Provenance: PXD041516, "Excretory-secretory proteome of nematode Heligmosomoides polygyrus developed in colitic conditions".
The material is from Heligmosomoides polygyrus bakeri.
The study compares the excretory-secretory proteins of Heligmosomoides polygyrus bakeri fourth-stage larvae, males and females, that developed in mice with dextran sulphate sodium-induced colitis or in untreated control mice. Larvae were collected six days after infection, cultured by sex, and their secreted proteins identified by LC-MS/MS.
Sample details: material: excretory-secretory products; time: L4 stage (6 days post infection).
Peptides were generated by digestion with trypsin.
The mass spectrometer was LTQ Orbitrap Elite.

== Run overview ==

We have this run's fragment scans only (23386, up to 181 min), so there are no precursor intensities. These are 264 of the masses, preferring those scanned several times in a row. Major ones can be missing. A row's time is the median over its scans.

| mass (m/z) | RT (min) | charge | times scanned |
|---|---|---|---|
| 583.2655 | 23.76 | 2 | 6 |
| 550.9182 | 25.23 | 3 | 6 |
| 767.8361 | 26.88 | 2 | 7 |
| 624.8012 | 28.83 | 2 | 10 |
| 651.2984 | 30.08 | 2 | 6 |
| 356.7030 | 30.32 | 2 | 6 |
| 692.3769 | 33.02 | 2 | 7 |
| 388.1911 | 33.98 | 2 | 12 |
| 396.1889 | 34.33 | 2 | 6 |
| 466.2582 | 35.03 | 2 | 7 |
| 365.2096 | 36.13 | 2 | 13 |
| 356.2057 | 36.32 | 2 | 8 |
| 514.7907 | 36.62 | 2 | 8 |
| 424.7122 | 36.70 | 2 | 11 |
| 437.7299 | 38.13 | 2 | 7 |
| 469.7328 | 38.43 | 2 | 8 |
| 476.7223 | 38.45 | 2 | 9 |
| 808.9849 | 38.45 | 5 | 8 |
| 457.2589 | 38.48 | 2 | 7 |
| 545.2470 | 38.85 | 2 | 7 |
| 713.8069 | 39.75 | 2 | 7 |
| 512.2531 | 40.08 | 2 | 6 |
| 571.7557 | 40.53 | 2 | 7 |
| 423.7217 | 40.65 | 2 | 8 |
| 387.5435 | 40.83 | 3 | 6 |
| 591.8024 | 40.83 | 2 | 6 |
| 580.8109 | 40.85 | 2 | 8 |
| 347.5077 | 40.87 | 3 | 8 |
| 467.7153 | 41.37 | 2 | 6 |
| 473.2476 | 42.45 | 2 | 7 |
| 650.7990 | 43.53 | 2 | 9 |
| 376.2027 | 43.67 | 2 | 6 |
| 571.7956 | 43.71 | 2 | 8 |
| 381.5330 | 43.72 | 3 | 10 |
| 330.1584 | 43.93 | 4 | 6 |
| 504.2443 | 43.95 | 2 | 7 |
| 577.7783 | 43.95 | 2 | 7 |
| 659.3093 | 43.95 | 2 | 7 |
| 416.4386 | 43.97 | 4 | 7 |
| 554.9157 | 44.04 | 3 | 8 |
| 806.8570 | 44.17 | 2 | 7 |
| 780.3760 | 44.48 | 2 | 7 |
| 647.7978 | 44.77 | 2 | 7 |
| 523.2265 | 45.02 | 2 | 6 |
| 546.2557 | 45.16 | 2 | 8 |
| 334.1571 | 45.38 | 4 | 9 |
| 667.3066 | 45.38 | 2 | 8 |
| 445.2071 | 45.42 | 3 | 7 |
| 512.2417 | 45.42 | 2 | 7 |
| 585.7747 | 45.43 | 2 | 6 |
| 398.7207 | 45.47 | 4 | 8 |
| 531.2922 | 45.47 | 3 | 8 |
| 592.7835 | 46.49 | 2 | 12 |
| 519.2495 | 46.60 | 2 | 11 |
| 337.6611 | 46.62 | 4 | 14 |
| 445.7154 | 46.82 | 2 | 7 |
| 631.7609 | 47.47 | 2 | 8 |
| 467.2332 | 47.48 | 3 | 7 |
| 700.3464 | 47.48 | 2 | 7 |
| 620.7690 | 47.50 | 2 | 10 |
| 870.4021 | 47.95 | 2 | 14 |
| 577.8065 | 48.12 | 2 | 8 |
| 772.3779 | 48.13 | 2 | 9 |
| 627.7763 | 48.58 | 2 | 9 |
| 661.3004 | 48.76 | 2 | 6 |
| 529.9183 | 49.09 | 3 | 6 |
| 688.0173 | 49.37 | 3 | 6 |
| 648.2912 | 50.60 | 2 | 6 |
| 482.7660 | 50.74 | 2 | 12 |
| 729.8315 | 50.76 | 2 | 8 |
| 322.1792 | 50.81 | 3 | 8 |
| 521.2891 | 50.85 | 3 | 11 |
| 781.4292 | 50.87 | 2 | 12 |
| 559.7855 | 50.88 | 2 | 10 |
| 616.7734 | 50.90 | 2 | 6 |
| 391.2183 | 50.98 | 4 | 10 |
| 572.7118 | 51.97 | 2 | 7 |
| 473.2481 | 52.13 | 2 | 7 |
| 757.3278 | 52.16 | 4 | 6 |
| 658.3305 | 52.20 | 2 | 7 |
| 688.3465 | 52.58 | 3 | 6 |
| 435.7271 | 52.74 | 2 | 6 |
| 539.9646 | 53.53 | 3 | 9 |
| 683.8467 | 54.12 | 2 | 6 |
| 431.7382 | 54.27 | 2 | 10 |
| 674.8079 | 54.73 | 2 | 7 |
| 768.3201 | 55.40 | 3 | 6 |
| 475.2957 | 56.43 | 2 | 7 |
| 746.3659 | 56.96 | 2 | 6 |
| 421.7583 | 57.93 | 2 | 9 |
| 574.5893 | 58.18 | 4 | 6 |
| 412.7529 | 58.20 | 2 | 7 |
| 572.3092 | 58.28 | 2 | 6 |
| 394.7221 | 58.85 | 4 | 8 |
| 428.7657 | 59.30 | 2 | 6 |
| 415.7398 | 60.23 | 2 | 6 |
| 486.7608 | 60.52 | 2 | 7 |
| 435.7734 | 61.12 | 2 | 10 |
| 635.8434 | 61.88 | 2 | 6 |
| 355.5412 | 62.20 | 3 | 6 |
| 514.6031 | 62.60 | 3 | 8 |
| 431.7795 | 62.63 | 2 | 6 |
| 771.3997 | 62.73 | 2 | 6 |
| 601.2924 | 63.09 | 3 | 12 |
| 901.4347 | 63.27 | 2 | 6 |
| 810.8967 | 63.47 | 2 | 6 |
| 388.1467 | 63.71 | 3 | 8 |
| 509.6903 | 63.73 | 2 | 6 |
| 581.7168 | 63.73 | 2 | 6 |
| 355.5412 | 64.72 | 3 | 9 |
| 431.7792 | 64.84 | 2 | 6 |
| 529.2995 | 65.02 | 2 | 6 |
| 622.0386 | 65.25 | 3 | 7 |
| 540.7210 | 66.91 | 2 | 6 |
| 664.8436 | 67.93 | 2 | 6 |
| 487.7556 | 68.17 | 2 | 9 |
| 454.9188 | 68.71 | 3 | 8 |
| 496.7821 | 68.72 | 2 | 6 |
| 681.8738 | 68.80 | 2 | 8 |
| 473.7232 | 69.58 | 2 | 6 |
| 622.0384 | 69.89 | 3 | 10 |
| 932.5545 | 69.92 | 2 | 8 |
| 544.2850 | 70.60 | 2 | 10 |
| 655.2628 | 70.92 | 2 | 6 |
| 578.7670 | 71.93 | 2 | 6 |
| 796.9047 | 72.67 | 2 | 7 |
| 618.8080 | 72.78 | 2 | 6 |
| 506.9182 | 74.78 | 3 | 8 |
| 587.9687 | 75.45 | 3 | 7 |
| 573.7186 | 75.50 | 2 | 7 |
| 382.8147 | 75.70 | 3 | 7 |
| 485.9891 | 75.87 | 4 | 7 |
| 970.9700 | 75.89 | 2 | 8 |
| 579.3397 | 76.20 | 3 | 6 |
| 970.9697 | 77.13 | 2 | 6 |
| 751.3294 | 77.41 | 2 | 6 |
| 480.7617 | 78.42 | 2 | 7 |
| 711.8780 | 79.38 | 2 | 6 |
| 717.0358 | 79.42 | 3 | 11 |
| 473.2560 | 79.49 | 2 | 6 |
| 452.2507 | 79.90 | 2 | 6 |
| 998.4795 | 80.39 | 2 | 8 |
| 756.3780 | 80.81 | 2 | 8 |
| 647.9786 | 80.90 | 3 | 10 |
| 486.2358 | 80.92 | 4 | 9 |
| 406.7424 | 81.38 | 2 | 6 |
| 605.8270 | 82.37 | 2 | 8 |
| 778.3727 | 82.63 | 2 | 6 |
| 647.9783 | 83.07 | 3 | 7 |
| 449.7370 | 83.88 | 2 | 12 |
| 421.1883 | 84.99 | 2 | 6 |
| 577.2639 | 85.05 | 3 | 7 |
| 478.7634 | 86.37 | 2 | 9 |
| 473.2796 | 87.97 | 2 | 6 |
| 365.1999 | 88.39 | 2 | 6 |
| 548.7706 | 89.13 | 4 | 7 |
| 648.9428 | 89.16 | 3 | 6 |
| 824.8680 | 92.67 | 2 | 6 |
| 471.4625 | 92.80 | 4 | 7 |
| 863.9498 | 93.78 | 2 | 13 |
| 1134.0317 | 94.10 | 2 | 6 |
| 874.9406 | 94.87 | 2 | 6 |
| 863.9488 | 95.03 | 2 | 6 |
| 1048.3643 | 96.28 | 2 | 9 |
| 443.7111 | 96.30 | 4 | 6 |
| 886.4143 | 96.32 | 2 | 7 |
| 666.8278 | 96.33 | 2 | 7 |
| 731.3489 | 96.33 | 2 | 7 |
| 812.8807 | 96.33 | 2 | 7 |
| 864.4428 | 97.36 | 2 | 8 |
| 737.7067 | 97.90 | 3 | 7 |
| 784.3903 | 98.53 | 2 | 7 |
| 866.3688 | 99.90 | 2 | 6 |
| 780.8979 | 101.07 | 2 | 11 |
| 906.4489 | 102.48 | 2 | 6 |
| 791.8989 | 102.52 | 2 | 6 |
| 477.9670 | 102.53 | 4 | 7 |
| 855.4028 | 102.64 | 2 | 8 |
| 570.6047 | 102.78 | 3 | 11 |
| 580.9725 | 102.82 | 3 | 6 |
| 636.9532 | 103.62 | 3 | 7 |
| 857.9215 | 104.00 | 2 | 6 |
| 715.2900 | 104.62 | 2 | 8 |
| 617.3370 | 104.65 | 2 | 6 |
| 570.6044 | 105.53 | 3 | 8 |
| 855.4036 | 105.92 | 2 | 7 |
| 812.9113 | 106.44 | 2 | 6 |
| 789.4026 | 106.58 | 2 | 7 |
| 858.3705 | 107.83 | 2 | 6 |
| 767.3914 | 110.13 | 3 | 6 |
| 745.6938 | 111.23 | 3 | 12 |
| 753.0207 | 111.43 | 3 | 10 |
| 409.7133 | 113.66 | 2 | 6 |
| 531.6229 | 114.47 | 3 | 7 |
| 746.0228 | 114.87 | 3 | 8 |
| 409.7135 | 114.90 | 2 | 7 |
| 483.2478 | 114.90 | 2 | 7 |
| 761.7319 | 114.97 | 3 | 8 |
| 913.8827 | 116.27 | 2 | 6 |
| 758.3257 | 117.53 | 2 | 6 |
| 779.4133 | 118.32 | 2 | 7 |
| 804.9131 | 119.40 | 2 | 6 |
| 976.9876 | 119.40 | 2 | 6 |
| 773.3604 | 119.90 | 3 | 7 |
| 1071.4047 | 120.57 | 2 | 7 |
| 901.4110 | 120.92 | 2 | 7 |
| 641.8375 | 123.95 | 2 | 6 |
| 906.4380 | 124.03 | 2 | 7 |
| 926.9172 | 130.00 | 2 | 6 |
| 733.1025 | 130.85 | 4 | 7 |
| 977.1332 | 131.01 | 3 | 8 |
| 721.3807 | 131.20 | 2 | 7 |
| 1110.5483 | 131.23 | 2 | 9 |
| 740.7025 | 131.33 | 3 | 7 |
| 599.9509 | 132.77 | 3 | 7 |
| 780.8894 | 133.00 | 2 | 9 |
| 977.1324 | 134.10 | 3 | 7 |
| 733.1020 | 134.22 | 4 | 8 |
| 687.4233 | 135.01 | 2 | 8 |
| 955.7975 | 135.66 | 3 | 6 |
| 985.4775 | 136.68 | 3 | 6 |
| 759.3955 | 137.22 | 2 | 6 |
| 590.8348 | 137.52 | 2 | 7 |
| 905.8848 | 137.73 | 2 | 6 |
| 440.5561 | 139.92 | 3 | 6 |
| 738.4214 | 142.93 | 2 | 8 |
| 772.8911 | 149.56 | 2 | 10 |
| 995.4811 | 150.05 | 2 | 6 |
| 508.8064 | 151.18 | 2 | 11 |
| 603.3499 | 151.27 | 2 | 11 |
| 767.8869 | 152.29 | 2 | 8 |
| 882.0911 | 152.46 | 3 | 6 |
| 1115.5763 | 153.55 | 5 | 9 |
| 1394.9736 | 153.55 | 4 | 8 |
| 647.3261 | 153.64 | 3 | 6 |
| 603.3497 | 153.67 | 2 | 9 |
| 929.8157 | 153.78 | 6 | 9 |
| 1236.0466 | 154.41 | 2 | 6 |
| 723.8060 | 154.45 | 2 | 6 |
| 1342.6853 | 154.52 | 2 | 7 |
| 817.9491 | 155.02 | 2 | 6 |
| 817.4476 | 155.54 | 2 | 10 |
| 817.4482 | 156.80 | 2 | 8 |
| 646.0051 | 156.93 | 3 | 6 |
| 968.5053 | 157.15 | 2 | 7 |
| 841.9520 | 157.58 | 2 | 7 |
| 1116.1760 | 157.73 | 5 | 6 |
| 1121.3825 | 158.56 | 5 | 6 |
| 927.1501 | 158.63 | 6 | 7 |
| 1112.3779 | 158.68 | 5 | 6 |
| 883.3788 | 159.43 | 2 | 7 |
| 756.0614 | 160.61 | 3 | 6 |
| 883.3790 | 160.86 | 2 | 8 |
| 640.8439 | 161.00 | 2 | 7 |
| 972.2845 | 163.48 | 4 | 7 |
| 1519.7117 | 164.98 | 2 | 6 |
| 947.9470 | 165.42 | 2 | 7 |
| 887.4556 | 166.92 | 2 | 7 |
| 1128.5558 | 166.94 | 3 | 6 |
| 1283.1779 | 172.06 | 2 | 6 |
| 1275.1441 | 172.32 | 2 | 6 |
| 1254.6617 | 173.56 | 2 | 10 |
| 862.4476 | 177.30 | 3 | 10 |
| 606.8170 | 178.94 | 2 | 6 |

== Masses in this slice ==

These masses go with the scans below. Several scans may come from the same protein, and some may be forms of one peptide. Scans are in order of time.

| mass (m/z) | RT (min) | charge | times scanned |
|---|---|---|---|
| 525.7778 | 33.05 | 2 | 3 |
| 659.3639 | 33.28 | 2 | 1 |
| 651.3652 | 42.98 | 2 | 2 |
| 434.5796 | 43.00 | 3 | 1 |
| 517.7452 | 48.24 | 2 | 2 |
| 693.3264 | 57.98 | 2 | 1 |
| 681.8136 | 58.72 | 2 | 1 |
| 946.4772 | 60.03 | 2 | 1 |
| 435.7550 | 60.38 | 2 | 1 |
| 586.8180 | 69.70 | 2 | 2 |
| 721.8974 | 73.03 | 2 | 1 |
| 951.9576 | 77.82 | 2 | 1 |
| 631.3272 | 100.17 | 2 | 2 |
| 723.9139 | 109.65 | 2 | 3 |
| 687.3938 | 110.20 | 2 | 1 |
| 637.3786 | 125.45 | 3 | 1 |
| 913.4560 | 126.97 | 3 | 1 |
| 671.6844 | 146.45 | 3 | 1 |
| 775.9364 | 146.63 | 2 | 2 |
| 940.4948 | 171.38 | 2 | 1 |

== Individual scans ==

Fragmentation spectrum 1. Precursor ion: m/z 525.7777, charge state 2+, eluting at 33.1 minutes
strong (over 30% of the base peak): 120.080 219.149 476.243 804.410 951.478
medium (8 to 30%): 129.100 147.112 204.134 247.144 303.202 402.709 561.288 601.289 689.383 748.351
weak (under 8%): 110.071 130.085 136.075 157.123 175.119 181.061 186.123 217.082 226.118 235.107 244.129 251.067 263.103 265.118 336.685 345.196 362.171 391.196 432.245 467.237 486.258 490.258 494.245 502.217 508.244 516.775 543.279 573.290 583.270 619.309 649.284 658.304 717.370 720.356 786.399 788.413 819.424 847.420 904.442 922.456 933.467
ID: VFDKEEVGK
Probability: 0.99
Alternative assignments: none
Source protein: EF-hand domain-containing protein (HPBE_LOCUS20847, A0A183GES0)
Explained peaks: 147.112 (y(1)), 204.134 (y(2)), 303.202 (y(3)), 432.245 (y(4)), 561.288 (y(5)), 689.383 (y(6)), 345.196 (y(6) 2+), 804.410 (y(7)), 402.709 (y(7) 2+), 951.478 (y(8)), 476.243 (y(8) 2+), 247.144 (b(2)), 362.171 (b(3)), 619.309 (b(5)), 748.351 (b(6)), 847.420 (b(7)), 904.442 (b(8)), 130.085 (y(1)-NH3), 186.123 (y(2)-H2O), 543.279 (y(5)-H2O), 336.685 (y(6)-NH3 2+), 786.399 (y(7)-H2O), 933.467 (y(8)-H2O), 467.237 (y(8)-H2O 2+), 219.149 (a(2)), 720.356 (a(6)), 819.424 (a(7)), 516.775 (prec-H2O 2+), 235.107 (internal-FD-CO), 244.129 (internal-DK), 263.103 (internal-FD), 391.196 (internal-FDK), 486.258 (internal-KEEV), 502.217 (internal-DKEE), 120.080 (imm F)

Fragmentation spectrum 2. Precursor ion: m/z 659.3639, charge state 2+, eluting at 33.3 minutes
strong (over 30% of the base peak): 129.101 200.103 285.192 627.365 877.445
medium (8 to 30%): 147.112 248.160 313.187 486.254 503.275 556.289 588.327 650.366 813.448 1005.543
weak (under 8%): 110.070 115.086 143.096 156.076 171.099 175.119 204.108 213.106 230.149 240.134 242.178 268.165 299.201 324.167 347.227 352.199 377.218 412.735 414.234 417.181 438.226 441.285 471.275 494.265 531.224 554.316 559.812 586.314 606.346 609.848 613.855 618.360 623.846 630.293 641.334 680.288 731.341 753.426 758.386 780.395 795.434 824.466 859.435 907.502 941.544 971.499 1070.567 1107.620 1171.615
ID: AAGLKPTNAM[Oxidation]VTK
Probability: 0.99
Alternative assignments: none
Source protein: EF-hand domain-containing protein (HPBE_LOCUS20847, A0A183GES0)
Explained peaks: 147.112 (y(1)), 248.160 (y(2)), 347.227 (y(3)), 494.265 (y(4)), 780.395 (y(7)), 877.445 (y(8)), 1005.543 (y(9)), 503.275 (y(9) 2+), 559.812 (y(10) 2+), 588.327 (y(11) 2+), 623.846 (y(12) 2+), 200.103 (b(3)), 313.187 (b(4)), 441.285 (b(5)), 753.426 (b(8)), 377.218 (b(8) 2+), 824.466 (b(9)), 412.735 (b(9) 2+), 971.499 (b(10)), 486.254 (b(10) 2+), 1070.567 (b(11)), 1171.615 (b(12)), 586.314 (b(12) 2+), 129.101 (y(1)-H2O), 230.149 (y(2)-H2O), 813.448 (y(8)-CH4SO), 859.435 (y(8)-H2O), 941.544 (y(9)-CH4SO), 471.275 (y(9)-CH4SO 2+), 907.502 (b(10)-CH4SO), 1107.620 (b(12)-CH4SO), 115.086 (a(2)), 285.192 (a(4)), 627.365 (prec-CH4SO 2+), 650.366 (prec-H2O 2+), 531.224 (internal-PTNAM[Oxidation]), 630.293 (internal-PTNAM[Oxidation]V)

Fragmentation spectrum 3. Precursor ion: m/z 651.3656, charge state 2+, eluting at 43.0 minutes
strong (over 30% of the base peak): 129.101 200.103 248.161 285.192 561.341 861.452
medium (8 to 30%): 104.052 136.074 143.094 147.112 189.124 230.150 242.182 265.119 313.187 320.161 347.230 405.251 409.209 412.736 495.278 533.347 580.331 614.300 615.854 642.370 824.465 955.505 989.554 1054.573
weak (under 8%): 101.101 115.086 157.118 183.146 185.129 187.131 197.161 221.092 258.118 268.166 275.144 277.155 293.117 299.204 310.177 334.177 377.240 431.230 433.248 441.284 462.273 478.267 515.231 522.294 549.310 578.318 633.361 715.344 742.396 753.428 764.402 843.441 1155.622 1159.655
Compared with scan 2, this peptide measures about 16.00 Da lighter. Recurring here: that scan's b(4), b(5), b(8), b(9), b(9) 2+, y(1), y(2) and y(3). Shifted by that mass, divided by the ion's charge: scan 2's b(10) to 955.505, b(11) to 1054.573, b(12) to 1155.622, b(12) 2+ to 578.318, y(4) to 478.267.
ID: AAGLKPTNAMVTK
Probability: 0.99
Alternative assignments: none
Source protein: EF-hand domain-containing protein (HPBE_LOCUS20847, A0A183GES0)
Explained peaks: 147.112 (y(1)), 248.161 (y(2)), 347.230 (y(3)), 478.267 (y(4)), 549.310 (y(5)), 764.402 (y(7)), 861.452 (y(8)), 431.230 (y(8) 2+), 989.554 (y(9)), 495.278 (y(9) 2+), 1159.655 (y(11)), 580.331 (y(11) 2+), 615.854 (y(12) 2+), 200.103 (b(3)), 313.187 (b(4)), 441.284 (b(5)), 753.428 (b(8)), 824.465 (b(9)), 412.736 (b(9) 2+), 955.505 (b(10)), 1054.573 (b(11)), 1155.622 (b(12)), 578.318 (b(12) 2+), 129.101 (y(1)-H2O), 230.150 (y(2)-H2O), 843.441 (y(8)-H2O), 115.086 (a(2)), 285.192 (a(4)), 642.370 (prec-H2O 2+), 515.231 (internal-PTNAM), 614.300 (internal-PTNAMV), 104.052 (imm M)

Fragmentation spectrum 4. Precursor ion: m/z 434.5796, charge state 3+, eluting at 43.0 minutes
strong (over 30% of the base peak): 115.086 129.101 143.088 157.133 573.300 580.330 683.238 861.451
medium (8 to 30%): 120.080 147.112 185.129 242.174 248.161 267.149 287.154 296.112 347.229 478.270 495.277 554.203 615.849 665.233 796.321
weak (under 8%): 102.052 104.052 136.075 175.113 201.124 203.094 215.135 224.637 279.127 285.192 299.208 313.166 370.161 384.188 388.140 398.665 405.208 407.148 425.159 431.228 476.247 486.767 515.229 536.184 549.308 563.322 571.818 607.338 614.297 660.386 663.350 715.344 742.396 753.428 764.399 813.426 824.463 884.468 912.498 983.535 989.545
The same neutral mass as scan 3, at another charge and at about the same time. Shared peaks include that scan's y(5), y(7), y(8), y(8) 2+, y(9), y(9) 2+, y(11) 2+ and y(12) 2+.
ID: AAGLKPTNAMVTK
Probability: 0.99
Alternative assignments: none
Source protein: EF-hand domain-containing protein (HPBE_LOCUS20847, A0A183GES0)
Explained peaks: 147.112 (y(1)), 248.161 (y(2)), 347.229 (y(3)), 478.270 (y(4)), 549.308 (y(5)), 663.350 (y(6)), 764.399 (y(7)), 861.451 (y(8)), 431.228 (y(8) 2+), 989.545 (y(9)), 495.277 (y(9) 2+), 580.330 (y(11) 2+), 615.849 (y(12) 2+), 753.428 (b(8)), 824.463 (b(9)), 129.101 (y(1)-H2O), 486.767 (y(9)-NH3 2+), 571.818 (y(11)-NH3 2+), 607.338 (y(12)-NH3 2+), 115.086 (a(2)), 299.208 (internal-GLK), 384.188 (internal-PTNA), 515.229 (internal-PTNAM), 614.297 (internal-PTNAMV), 104.052 (imm M)

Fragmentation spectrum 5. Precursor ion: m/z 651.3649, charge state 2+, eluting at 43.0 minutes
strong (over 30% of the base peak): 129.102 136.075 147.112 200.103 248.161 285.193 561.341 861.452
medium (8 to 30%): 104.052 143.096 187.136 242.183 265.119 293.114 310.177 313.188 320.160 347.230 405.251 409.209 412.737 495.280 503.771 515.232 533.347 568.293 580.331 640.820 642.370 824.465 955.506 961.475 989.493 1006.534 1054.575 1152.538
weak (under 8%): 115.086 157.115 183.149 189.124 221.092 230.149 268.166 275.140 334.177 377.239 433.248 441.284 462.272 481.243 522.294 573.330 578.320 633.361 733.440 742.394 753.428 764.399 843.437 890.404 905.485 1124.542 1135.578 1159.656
Same precursor as scan 3 and at about the same time. Recurring here: that scan's y(1), y(2), y(3), y(7), y(8), y(9) 2+, y(11) and y(11) 2+.
ID: AAGLKPTNAMVTK
Probability: 0.99
Alternative assignments: none
Source protein: EF-hand domain-containing protein (HPBE_LOCUS20847, A0A183GES0)
Explained peaks: 147.112 (y(1)), 248.161 (y(2)), 347.230 (y(3)), 764.399 (y(7)), 861.452 (y(8)), 495.280 (y(9) 2+), 1159.656 (y(11)), 580.331 (y(11) 2+), 200.103 (b(3)), 313.188 (b(4)), 441.284 (b(5)), 753.428 (b(8)), 824.465 (b(9)), 412.737 (b(9) 2+), 955.506 (b(10)), 1054.575 (b(11)), 578.320 (b(12) 2+), 129.102 (y(1)-H2O), 230.149 (y(2)-H2O), 843.437 (y(8)-H2O), 115.086 (a(2)), 285.193 (a(4)), 515.232 (internal-PTNAM), 104.052 (imm M)

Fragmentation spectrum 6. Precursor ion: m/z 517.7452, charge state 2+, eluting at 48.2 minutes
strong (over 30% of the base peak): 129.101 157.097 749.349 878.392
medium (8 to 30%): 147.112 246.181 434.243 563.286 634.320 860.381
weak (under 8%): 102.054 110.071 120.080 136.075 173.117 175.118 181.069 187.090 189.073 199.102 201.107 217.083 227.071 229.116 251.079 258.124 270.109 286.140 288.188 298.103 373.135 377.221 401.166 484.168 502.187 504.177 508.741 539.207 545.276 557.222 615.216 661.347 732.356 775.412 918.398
ID: GVEDAEGMVK
Probability: 0.99
Alternative assignments: none
Source protein: EF-hand domain-containing protein (HPBE_LOCUS20847, A0A183GES0)
Explained peaks: 147.112 (y(1)), 246.181 (y(2)), 377.221 (y(3)), 434.243 (y(4)), 563.286 (y(5)), 634.320 (y(6)), 749.349 (y(7)), 878.392 (y(8)), 157.097 (b(2)), 286.140 (b(3)), 401.166 (b(4)), 545.276 (y(5)-H2O), 860.381 (y(8)-H2O), 129.101 (a(2)), 508.741 (prec-H2O 2+), 229.116 (internal-VE), 373.135 (internal-DAEG), 102.054 (imm E)

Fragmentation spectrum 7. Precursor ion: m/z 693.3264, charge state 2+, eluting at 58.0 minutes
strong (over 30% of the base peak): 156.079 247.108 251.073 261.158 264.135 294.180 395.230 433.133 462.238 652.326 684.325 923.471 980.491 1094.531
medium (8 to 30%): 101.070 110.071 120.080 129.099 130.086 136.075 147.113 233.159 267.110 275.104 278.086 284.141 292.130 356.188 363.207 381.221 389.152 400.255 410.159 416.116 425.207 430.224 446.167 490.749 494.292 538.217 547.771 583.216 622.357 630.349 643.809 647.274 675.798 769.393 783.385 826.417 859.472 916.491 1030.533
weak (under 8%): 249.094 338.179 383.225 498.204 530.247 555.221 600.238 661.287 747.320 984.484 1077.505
ID: QYNGPGM[Oxidation]QVTFK
Probability: 0.99
Alternative assignments: none
Source protein: SCP domain-containing protein (HPBE_LOCUS18984, A0A183GAE5)
Explained peaks: 147.113 (y(1)), 294.180 (y(2)), 395.230 (y(3)), 622.357 (y(5)), 769.393 (y(6)), 826.417 (y(7)), 923.471 (y(8)), 462.238 (y(8) 2+), 980.491 (y(9)), 490.749 (y(9) 2+), 1094.531 (y(10)), 547.771 (y(10) 2+), 292.130 (b(2)), 130.086 (y(1)-NH3), 859.472 (y(8)-CH4SO), 916.491 (y(9)-CH4SO), 1030.533 (y(10)-CH4SO), 1077.505 (y(10)-NH3), 275.104 (b(2)-NH3), 446.167 (b(4)-NH3), 600.238 (b(6)-NH3), 101.070 (a(1)), 264.135 (a(2)), 684.325 (prec-H2O 2+), 120.080 (imm F), 136.075 (imm Y)

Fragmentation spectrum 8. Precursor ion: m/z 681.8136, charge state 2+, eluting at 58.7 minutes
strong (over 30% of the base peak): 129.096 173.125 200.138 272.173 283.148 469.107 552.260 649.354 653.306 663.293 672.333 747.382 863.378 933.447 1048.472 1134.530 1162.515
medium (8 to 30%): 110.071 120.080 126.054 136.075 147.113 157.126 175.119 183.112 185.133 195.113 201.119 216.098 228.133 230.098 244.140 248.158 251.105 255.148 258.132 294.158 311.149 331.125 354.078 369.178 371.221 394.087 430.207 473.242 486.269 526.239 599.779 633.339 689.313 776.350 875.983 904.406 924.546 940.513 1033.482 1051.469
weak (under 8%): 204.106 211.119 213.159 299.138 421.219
ID: VTNDGENFDVPR
Probability: 0.90
Alternative assignments: none
Source protein: Skp1-related protein (HPBE_LOCUS13017, A0A183FWZ5)
Explained peaks: 175.119 (y(1)), 272.173 (y(2)), 486.269 (y(4)), 633.339 (y(5)), 747.382 (y(6)), 933.447 (y(8)), 1048.472 (y(9)), 1162.515 (y(10)), 255.148 (y(2)-NH3), 430.207 (y(7)-NH3 2+), 183.112 (b(2)-H2O), 331.125 (internal-TND), 120.080 (imm F)

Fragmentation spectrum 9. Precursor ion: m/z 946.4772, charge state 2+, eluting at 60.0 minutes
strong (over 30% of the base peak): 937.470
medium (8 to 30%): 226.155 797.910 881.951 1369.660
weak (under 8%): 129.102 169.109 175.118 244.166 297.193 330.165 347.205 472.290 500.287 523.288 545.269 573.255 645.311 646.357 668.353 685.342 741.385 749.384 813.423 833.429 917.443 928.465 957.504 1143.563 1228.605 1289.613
ID: no confident match

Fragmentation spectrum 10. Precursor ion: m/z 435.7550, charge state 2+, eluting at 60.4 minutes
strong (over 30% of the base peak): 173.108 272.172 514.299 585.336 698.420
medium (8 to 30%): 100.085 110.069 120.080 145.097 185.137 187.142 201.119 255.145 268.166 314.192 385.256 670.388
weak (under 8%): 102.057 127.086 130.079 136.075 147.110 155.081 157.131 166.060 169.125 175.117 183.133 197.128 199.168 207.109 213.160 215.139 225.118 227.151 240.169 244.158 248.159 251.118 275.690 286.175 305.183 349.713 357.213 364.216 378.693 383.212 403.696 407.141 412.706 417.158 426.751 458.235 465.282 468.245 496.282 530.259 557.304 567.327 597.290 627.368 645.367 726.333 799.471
ID: ATLAEIPR
Probability: 0.99
Alternative assignments: none
Source protein: Protein transport protein Sec24-like CEF (HPBE_LOCUS19470, A0A3P8C1E8)
Explained peaks: 175.117 (y(1)), 272.172 (y(2)), 385.256 (y(3)), 514.299 (y(4)), 585.336 (y(5)), 698.420 (y(6)), 349.713 (y(6) 2+), 799.471 (y(7)), 286.175 (b(3)), 357.213 (b(4)), 255.145 (y(2)-NH3), 567.327 (y(5)-H2O), 155.081 (b(2)-H2O), 268.166 (b(3)-H2O), 468.245 (b(5)-H2O), 145.097 (a(2)), 426.751 (prec-H2O 2+), 197.128 (internal-TL-H2O), 215.139 (internal-TL)

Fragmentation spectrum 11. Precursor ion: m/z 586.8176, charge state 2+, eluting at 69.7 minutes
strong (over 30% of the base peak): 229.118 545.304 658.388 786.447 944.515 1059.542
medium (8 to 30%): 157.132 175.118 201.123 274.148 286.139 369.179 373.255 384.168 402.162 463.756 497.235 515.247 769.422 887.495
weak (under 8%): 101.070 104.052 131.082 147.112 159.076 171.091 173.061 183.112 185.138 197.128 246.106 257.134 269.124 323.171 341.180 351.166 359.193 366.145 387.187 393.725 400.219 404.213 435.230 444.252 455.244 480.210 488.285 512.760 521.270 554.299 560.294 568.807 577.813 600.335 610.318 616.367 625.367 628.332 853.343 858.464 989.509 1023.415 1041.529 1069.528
ID: IDGTQIGDVVR
Probability: 0.99
Alternative assignments: none
Source protein: EF-hand domain-containing protein (HPBE_LOCUS20847, A0A183GES0)
Explained peaks: 175.118 (y(1)), 373.255 (y(3)), 488.285 (y(4)), 545.304 (y(5)), 658.388 (y(6)), 786.447 (y(7)), 393.725 (y(7) 2+), 887.495 (y(8)), 444.252 (y(8) 2+), 944.515 (y(9)), 1059.542 (y(10)), 229.118 (b(2)), 286.139 (b(3)), 387.187 (b(4)), 515.247 (b(5)), 628.332 (b(6)), 769.422 (y(7)-NH3), 463.756 (y(9)-H2O 2+), 1041.529 (y(10)-H2O), 521.270 (y(10)-H2O 2+), 369.179 (b(4)-H2O), 497.235 (b(5)-H2O), 610.318 (b(6)-H2O), 201.123 (a(2)), 359.193 (a(4)), 600.335 (a(6)), 577.813 (prec-H2O 2+), 131.082 (internal-GT-CO), 159.076 (internal-GT), 400.219 (internal-GTQI), 402.162 (internal-DGTQ), 101.070 (imm Q)

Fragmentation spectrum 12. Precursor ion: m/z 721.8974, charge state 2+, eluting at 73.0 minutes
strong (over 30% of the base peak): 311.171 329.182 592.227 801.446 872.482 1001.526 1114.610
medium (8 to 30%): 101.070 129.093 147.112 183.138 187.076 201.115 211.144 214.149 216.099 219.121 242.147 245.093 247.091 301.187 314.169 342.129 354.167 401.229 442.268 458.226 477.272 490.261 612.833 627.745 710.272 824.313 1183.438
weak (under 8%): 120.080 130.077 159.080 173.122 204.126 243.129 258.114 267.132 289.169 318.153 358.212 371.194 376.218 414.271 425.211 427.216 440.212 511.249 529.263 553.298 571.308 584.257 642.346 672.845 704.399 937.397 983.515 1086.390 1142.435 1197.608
ID: LSQLEAPTLNSAAK
Probability: 0.99
Alternative assignments: none
Source protein: Movement protein (A0A183GU71)
Explained peaks: 147.112 (y(1)), 376.218 (y(4)), 490.261 (y(5)), 704.399 (y(7)), 801.446 (y(8)), 401.229 (y(8) 2+), 872.482 (y(9)), 1001.526 (y(10)), 1114.610 (y(11)), 329.182 (b(3)), 442.268 (b(4)), 571.308 (b(5)), 642.346 (b(6)), 358.212 (y(4)-H2O), 983.515 (y(10)-H2O), 612.833 (y(12)-H2O 2+), 311.171 (b(3)-H2O), 553.298 (b(5)-H2O), 301.187 (a(3)), 414.271 (a(4)), 216.099 (internal-SQ), 314.169 (internal-LEA), 371.194 (internal-QLE), 458.226 (internal-SQLE), 101.070 (imm Q)

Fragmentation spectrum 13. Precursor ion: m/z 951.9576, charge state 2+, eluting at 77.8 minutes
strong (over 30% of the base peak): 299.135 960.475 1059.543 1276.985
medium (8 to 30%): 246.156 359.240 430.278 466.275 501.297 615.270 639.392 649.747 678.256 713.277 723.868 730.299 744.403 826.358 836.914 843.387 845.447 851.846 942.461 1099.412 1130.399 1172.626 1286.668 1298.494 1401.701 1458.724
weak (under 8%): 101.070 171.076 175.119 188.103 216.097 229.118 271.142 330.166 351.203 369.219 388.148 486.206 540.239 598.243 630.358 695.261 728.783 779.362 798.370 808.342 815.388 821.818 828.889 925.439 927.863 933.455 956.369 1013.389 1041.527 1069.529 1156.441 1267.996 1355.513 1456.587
ID: LDTNGDNIVDTNEAAIAR selected as M+1
Probability: 0.85
Alternative assignments: LDTN[Deamidated]GDNIVDTNEAAIAR, probability 0.05
Source protein: EF hand (HPBE_LOCUS4538, A0A183FDZ8)
Explained peaks (first sequence): 175.119 (y(1)), 246.156 (y(2)), 359.240 (y(3)), 430.278 (y(4)), 630.358 (y(6)), 744.403 (y(7)), 845.447 (y(8)), 960.475 (y(9)), 1059.543 (y(10)), 1172.626 (y(11)), 1286.668 (y(12)), 1401.701 (y(13)), 1458.724 (y(14)), 229.118 (b(2)), 330.166 (b(3)), 730.299 (b(7)), 843.387 (b(8)), 942.461 (b(9)), 1041.527 (y(10)-H2O), 828.889 (y(16)-NH3 2+), 598.243 (b(6)-H2O), 713.277 (b(7)-NH3), 826.358 (b(8)-NH3), 815.388 (a(8)), 188.103 (internal-TN-CO), 216.097 (internal-TN), 388.148 (internal-DTNG)

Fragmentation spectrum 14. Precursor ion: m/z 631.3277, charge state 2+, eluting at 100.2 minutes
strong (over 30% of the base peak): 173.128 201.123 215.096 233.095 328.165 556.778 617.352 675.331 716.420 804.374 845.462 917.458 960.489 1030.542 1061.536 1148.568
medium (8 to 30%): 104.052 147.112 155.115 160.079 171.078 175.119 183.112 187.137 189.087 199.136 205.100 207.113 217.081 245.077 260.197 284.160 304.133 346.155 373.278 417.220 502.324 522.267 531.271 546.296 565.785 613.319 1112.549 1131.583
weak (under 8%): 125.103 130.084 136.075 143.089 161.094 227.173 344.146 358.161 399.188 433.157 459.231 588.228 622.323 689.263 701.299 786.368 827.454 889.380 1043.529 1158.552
ID: LSTDEVDELLK
Probability: 0.99
Alternative assignments: none
Source protein: EF-hand domain-containing protein (HPBE_LOCUS20847, A0A183GES0)
Explained peaks: 147.112 (y(1)), 260.197 (y(2)), 373.278 (y(3)), 502.324 (y(4)), 617.352 (y(5)), 716.420 (y(6)), 845.462 (y(7)), 960.489 (y(8)), 1061.536 (y(9)), 531.271 (y(9) 2+), 1148.568 (y(10)), 201.123 (b(2)), 889.380 (b(8)), 130.084 (y(1)-NH3), 827.454 (y(7)-H2O), 1043.529 (y(9)-H2O), 522.267 (y(9)-H2O 2+), 565.785 (y(10)-H2O 2+), 183.112 (b(2)-H2O), 284.160 (b(3)-H2O), 399.188 (b(4)-H2O), 173.128 (a(2)), 622.323 (prec-H2O 2+), 161.094 (internal-ST-CO), 171.078 (internal-ST-H2O), 189.087 (internal-ST), 217.081 (internal-TD), 245.077 (internal-DE), 344.146 (internal-DEV), 358.161 (internal-DEL), 433.157 (internal-STDE)
Further peaks fit a co-eluting peptide: MTLLEEELER (2+, m/z 631.82): 175.119 (y(1)), 233.095 (b(2)), 675.331 (y(5)), 804.374 (y(6)), 917.458 (y(7)), 1030.542 (y(8)), 1131.583 (y(9))

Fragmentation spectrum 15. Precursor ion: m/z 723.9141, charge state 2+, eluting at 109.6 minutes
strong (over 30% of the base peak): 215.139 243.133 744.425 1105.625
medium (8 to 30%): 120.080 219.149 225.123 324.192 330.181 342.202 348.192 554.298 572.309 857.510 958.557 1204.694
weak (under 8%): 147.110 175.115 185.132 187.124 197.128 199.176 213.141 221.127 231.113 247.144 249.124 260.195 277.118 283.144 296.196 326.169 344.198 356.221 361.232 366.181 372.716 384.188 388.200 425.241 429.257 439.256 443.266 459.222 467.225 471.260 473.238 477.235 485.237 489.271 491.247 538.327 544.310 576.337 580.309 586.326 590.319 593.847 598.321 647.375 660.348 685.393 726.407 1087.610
ID: EIVFTIPANTTLK
Probability: 0.99
Alternative assignments: none
Source protein: LTD domain-containing protein (A0A183FE98)
Explained peaks: 147.110 (y(1)), 260.195 (y(2)), 576.337 (y(5)), 647.375 (y(6)), 324.192 (y(6) 2+), 744.425 (y(7)), 372.716 (y(7) 2+), 857.510 (y(8)), 429.257 (y(8) 2+), 958.557 (y(9)), 1105.625 (y(10)), 1204.694 (y(11)), 243.133 (b(2)), 342.202 (b(3)), 489.271 (b(4)), 590.319 (b(5)), 1087.610 (y(10)-H2O), 544.310 (y(10)-H2O 2+), 593.847 (y(11)-H2O 2+), 225.123 (b(2)-H2O), 471.260 (b(4)-H2O), 572.309 (b(5)-H2O), 685.393 (b(6)-H2O), 215.139 (a(2)), 219.149 (internal-VF-CO), 221.127 (internal-FT-CO), 231.113 (internal-FT-H2O), 247.144 (internal-VF), 249.124 (internal-FT), 330.181 (internal-VFT-H2O), 348.192 (internal-VFT), 384.188 (internal-PANT), 485.237 (internal-PANTT), 598.321 (internal-PANTTL), 120.080 (imm F)

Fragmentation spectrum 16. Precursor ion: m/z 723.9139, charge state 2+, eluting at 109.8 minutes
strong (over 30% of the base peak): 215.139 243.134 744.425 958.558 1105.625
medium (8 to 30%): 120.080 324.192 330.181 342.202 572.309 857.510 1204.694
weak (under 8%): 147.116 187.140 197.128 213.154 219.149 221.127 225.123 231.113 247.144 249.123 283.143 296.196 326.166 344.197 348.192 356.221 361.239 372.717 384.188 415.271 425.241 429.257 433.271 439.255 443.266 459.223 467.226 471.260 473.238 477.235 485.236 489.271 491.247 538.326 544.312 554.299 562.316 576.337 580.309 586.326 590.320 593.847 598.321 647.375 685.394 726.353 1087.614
Same precursor as scan 15 and at about the same time. Shared peaks include scan 15's y(6) 2+, y(7), y(7) 2+, y(8), y(8) 2+, y(9), y(10) and y(11).
ID: EIVFTIPANTTLK
Probability: 0.99
Alternative assignments: none
Source protein: LTD domain-containing protein (A0A183FE98)
Explained peaks: 576.337 (y(5)), 647.375 (y(6)), 324.192 (y(6) 2+), 744.425 (y(7)), 372.717 (y(7) 2+), 857.510 (y(8)), 429.257 (y(8) 2+), 958.558 (y(9)), 1105.625 (y(10)), 1204.694 (y(11)), 243.134 (b(2)), 342.202 (b(3)), 489.271 (b(4)), 590.320 (b(5)), 1087.614 (y(10)-H2O), 544.312 (y(10)-H2O 2+), 593.847 (y(11)-H2O 2+), 225.123 (b(2)-H2O), 471.260 (b(4)-H2O), 572.309 (b(5)-H2O), 685.394 (b(6)-H2O), 215.139 (a(2)), 219.149 (internal-VF-CO), 221.127 (internal-FT-CO), 231.113 (internal-FT-H2O), 247.144 (internal-VF), 249.123 (internal-FT), 330.181 (internal-VFT-H2O), 348.192 (internal-VFT), 384.188 (internal-PANT), 485.236 (internal-PANTT), 598.321 (internal-PANTTL), 120.080 (imm F)

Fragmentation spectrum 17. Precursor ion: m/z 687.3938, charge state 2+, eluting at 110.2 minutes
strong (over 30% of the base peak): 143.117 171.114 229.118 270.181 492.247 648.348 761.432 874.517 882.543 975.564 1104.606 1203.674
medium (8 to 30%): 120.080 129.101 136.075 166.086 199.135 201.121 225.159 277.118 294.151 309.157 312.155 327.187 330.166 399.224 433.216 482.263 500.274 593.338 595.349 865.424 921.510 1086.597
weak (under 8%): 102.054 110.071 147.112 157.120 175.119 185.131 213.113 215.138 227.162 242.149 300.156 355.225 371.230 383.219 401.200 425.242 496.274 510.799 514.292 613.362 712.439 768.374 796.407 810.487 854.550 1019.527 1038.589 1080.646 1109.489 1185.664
ID: AVVETLLRPTQF
Probability: 0.99
Alternative assignments: none
Source protein: PGM_PMM_IV domain-containing protein (HPBE_LOCUS11680, A0A183FU52)
Explained peaks: 166.086 (y(1)), 492.247 (y(4)), 648.348 (y(5)), 761.432 (y(6)), 874.517 (y(7)), 975.564 (y(8)), 1104.606 (y(9)), 1203.674 (y(10)), 171.114 (b(2)), 270.181 (b(3)), 399.224 (b(4)), 500.274 (b(5)), 613.362 (b(6)), 882.543 (b(8)), 1080.646 (b(10)), 277.118 (y(2)-NH3), 1086.597 (y(9)-H2O), 1185.664 (y(10)-H2O), 593.338 (y(10)-H2O 2+), 482.263 (b(5)-H2O), 595.349 (b(6)-H2O), 143.117 (a(2)), 371.230 (a(4)), 854.550 (a(8)), 215.138 (internal-TL), 229.118 (internal-VE), 312.155 (internal-VET-H2O), 330.166 (internal-VET), 102.054 (imm E), 120.080 (imm F)

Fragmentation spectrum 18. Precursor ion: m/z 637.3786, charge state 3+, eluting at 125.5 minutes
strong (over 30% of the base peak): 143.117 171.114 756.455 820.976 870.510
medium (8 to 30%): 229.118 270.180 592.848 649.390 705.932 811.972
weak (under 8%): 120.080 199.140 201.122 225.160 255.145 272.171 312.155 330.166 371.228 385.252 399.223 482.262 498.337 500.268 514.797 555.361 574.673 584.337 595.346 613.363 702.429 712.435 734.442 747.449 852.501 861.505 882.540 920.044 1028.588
Against scan 17, this peptide measures about 536.34 Da heavier. Shared peaks include that scan's b(2), b(3), b(4), b(5) and b(8). Moved by the same mass: scan 17's y(1) to 702.429 (y(6) here), y(4) to 1028.588 (y(9) here).
ID: AVVETLLRPTQFGLIPR
Probability: 0.99
Alternative assignments: none
Source protein: PGM_PMM_IV domain-containing protein (HPBE_LOCUS11680, A0A183FU52)
Explained peaks: 272.171 (y(2)), 385.252 (y(3)), 498.337 (y(4)), 555.361 (y(5)), 702.429 (y(6)), 1028.588 (y(9)), 514.797 (y(9) 2+), 592.848 (y(10) 2+), 649.390 (y(11) 2+), 705.932 (y(12) 2+), 756.455 (y(13) 2+), 820.976 (y(14) 2+), 870.510 (y(15) 2+), 920.044 (y(16) 2+), 171.114 (b(2)), 270.180 (b(3)), 399.223 (b(4)), 500.268 (b(5)), 882.540 (b(8)), 255.145 (y(2)-NH3), 584.337 (y(10)-NH3 2+), 747.449 (y(13)-H2O 2+), 811.972 (y(14)-H2O 2+), 861.505 (y(15)-H2O 2+), 482.262 (b(5)-H2O), 595.346 (b(6)-H2O), 143.117 (a(2)), 371.228 (a(4)), 201.122 (internal-VE-CO), 229.118 (internal-VE), 312.155 (internal-VET-H2O), 330.166 (internal-VET), 120.080 (imm F)

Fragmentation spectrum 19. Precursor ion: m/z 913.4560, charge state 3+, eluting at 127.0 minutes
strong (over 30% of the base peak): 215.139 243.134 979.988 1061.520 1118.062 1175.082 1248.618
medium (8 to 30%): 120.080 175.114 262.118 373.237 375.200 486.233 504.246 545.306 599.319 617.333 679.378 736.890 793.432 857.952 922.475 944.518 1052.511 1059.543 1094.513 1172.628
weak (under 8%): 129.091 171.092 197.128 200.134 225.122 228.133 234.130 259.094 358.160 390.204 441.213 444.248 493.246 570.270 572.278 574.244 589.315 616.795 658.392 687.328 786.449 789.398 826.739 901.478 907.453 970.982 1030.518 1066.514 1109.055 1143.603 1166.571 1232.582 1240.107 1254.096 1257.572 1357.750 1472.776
Relative to scan 11, the neutral mass is about 1565.73 Da heavier. Recurring here: scan 11's y(5), y(6), y(7), y(8) 2+, y(9) and y(10).
ID: EIFNLYDEELDGKIDGTQIGDVVR
Probability: 0.99
Alternative assignments: none
Source protein: EF-hand domain-containing protein (HPBE_LOCUS20847, A0A183GES0)
Explained peaks: 545.306 (y(5)), 658.392 (y(6)), 786.449 (y(7)), 444.248 (y(8) 2+), 944.518 (y(9)), 1059.543 (y(10)), 1172.628 (y(11)), 1357.750 (y(13)), 679.378 (y(13) 2+), 1472.776 (y(14)), 736.890 (y(14) 2+), 793.432 (y(15) 2+), 857.952 (y(16) 2+), 922.475 (y(17) 2+), 979.988 (y(18) 2+), 1061.520 (y(19) 2+), 1118.062 (y(20) 2+), 1175.082 (y(21) 2+), 1248.618 (y(22) 2+), 243.134 (b(2)), 390.204 (b(3)), 504.246 (b(4)), 617.333 (b(5)), 970.982 (y(18)-H2O 2+), 1052.511 (y(19)-H2O 2+), 1109.055 (y(20)-H2O 2+), 1166.571 (y(21)-NH3 2+), 1240.107 (y(22)-NH3 2+), 225.122 (b(2)-H2O), 486.233 (b(4)-H2O), 599.319 (b(5)-H2O), 215.139 (a(2)), 907.453 (prec-H2O 3+), 228.133 (internal-NL), 259.094 (internal-EE), 262.118 (internal-FN), 358.160 (internal-ELD), 120.080 (imm F)

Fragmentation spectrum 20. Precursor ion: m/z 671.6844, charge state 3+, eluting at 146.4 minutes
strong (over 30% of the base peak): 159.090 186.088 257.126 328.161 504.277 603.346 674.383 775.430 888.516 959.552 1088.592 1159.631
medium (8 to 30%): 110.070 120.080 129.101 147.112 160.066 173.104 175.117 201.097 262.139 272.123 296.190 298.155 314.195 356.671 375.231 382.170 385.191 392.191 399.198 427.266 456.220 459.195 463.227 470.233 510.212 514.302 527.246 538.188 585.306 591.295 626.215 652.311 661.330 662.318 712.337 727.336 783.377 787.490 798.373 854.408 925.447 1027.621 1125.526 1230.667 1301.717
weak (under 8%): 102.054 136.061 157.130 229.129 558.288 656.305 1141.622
ID: NAAAAANQAAAEALTAVESLR
Probability: 0.99
Alternative assignments: none
Source protein: Laminin subunit gamma 1 (HPBE_LOCUS14478, A0A3P8A8X7)
Explained peaks: 175.117 (y(1)), 375.231 (y(3)), 504.277 (y(4)), 603.346 (y(5)), 674.383 (y(6)), 775.430 (y(7)), 888.516 (y(8)), 959.552 (y(9)), 1088.592 (y(10)), 1159.631 (y(11)), 1230.667 (y(12)), 186.088 (b(2)), 257.126 (b(3)), 328.161 (b(4)), 399.198 (b(5)), 470.233 (b(6)), 712.337 (b(8)), 783.377 (b(9)), 854.408 (b(10)), 925.447 (b(11)), 1125.526 (b(13)), 1141.622 (y(11)-H2O), 382.170 (b(5)-NH3), 229.129 (a(3)), 272.123 (internal-AAE), 102.054 (imm E)

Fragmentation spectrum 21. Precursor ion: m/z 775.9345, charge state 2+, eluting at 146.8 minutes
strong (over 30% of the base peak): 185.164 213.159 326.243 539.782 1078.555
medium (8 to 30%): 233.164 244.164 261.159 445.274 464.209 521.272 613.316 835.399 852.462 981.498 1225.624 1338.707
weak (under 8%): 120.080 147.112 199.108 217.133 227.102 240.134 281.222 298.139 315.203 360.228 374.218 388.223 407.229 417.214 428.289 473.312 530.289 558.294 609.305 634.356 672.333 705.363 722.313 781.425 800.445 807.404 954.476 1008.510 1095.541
ID: LVLFPEAFIGGYPK
Probability: 0.99
Alternative assignments: none
Source protein: CN hydrolase domain-containing protein (HPBE_LOCUS18922, A0A3P8EN65)
Explained peaks: 147.112 (y(1)), 244.164 (y(2)), 407.229 (y(3)), 521.272 (y(5)), 634.356 (y(6)), 781.425 (y(7)), 852.462 (y(8)), 981.498 (y(9)), 1078.555 (y(10)), 539.782 (y(10) 2+), 1225.624 (y(11)), 613.316 (y(11) 2+), 1338.707 (y(12)), 213.159 (b(2)), 326.243 (b(3)), 473.312 (b(4)), 185.164 (a(2)), 199.108 (internal-PE-CO), 227.102 (internal-PE), 233.164 (internal-LF-CO), 261.159 (internal-LF), 298.139 (internal-PEA), 360.228 (internal-VLF), 558.294 (internal-PEAFI), 120.080 (imm F)

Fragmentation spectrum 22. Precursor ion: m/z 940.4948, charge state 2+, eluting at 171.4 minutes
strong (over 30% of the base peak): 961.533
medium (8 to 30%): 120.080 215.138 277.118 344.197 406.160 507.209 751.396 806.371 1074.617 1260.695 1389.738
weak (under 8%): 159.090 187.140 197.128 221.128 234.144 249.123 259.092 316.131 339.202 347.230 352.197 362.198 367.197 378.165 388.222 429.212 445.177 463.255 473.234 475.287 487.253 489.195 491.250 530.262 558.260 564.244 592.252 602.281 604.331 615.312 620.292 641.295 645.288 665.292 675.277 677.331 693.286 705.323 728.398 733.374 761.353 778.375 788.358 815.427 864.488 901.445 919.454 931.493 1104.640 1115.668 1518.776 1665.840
ID: ITFEEWLPIFEQLSK
Probability: 0.99
Alternative assignments: none
Source protein: EF-hand domain-containing protein (HPBE_LOCUS20847, A0A183GES0)
Explained peaks: 234.144 (y(2)), 347.230 (y(3)), 475.287 (y(4)), 604.331 (y(5)), 751.396 (y(6)), 864.488 (y(7)), 961.533 (y(8)), 1074.617 (y(9)), 1260.695 (y(10)), 1389.738 (y(11)), 1518.776 (y(12)), 1665.840 (y(13)), 215.138 (b(2)), 491.250 (b(4)), 620.292 (b(5)), 806.371 (b(6)), 919.454 (b(7)), 197.128 (b(2)-H2O), 344.197 (b(3)-H2O), 473.234 (b(4)-H2O), 602.281 (b(5)-H2O), 788.358 (b(6)-H2O), 901.445 (b(7)-H2O), 463.255 (a(4)), 778.375 (a(6)), 931.493 (prec-H2O 2+), 221.128 (internal-TF-CO), 249.123 (internal-TF), 259.092 (internal-EE), 277.118 (internal-FE), 316.131 (internal-EW), 378.165 (internal-TFE), 406.160 (internal-FEE), 429.212 (internal-EWL), 487.253 (internal-PIFE), 507.209 (internal-TFEE), 615.312 (internal-PIFEQ), 728.398 (internal-PIFEQL), 120.080 (imm F), 159.090 (imm W)

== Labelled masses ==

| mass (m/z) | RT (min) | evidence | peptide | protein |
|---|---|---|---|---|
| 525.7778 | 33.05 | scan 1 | VFDKEEVGK | EF-hand domain-containing protein (A0A183GES0) |
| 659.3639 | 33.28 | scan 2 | AAGLKPTNAM[Oxidation]VTK | EF-hand domain-containing protein (A0A183GES0) |
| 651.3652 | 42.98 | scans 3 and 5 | AAGLKPTNAMVTK | EF-hand domain-containing protein (A0A183GES0) |
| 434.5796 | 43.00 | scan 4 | AAGLKPTNAMVTK | EF-hand domain-containing protein (A0A183GES0) |
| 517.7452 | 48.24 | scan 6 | GVEDAEGMVK | EF-hand domain-containing protein (A0A183GES0) |
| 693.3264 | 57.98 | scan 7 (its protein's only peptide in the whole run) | QYNGPGM[Oxidation]QVTFK | SCP domain-containing protein (A0A183GAE5) (rests on one peptide) |
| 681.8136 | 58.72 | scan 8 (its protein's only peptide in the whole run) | VTNDGENFDVPR | Skp1-related protein (A0A183FWZ5) (rests on one peptide) |
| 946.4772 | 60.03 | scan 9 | no label | - |
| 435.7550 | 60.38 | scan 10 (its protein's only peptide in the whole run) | ATLAEIPR | Protein transport protein Sec24-like CEF (A0A3P8C1E8) (rests on one peptide) |
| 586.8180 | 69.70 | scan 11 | IDGTQIGDVVR | EF-hand domain-containing protein (A0A183GES0) |
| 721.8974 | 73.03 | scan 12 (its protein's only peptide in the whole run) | LSQLEAPTLNSAAK | Movement protein (A0A183GU71) (rests on one peptide) |
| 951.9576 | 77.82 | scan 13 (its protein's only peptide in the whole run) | LDTNGDNIVDTNEAAIAR selected as M+1 | EF hand (A0A183FDZ8) (rests on one peptide) |
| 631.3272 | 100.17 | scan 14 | LSTDEVDELLK | EF-hand domain-containing protein (A0A183GES0) |
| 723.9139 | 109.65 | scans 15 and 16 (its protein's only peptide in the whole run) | EIVFTIPANTTLK | LTD domain-containing protein (A0A183FE98) (rests on one peptide) |
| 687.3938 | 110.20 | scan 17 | AVVETLLRPTQF | PGM_PMM_IV domain-containing protein (A0A183FU52) |
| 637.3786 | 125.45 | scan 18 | AVVETLLRPTQFGLIPR | PGM_PMM_IV domain-containing protein (A0A183FU52) |
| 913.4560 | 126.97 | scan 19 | EIFNLYDEELDGKIDGTQIGDVVR | EF-hand domain-containing protein (A0A183GES0) |
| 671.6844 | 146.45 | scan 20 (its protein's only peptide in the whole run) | NAAAAANQAAAEALTAVESLR | Laminin subunit gamma 1 (A0A3P8A8X7) (rests on one peptide) |
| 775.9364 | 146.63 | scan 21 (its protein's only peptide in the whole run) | LVLFPEAFIGGYPK | CN hydrolase domain-containing protein (A0A3P8EN65) (rests on one peptide) |
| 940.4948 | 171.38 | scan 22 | ITFEEWLPIFEQLSK | EF-hand domain-containing protein (A0A183GES0) |

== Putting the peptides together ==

- Scans 1, 2, 3, 4, 5, 6, 11, 14, 19 and 22: 7 peptides of EF-hand domain-containing protein (HPBE_LOCUS20847, A0A183GES0). These scans cover residues 15-51, 65-79, 95-103 and 120-140 of its 157 residues.
- Scans 17 and 18: 2 peptides of PGM_PMM_IV domain-containing protein (HPBE_LOCUS11680, A0A183FU52). These scans cover residues 148-164 of its 165 residues.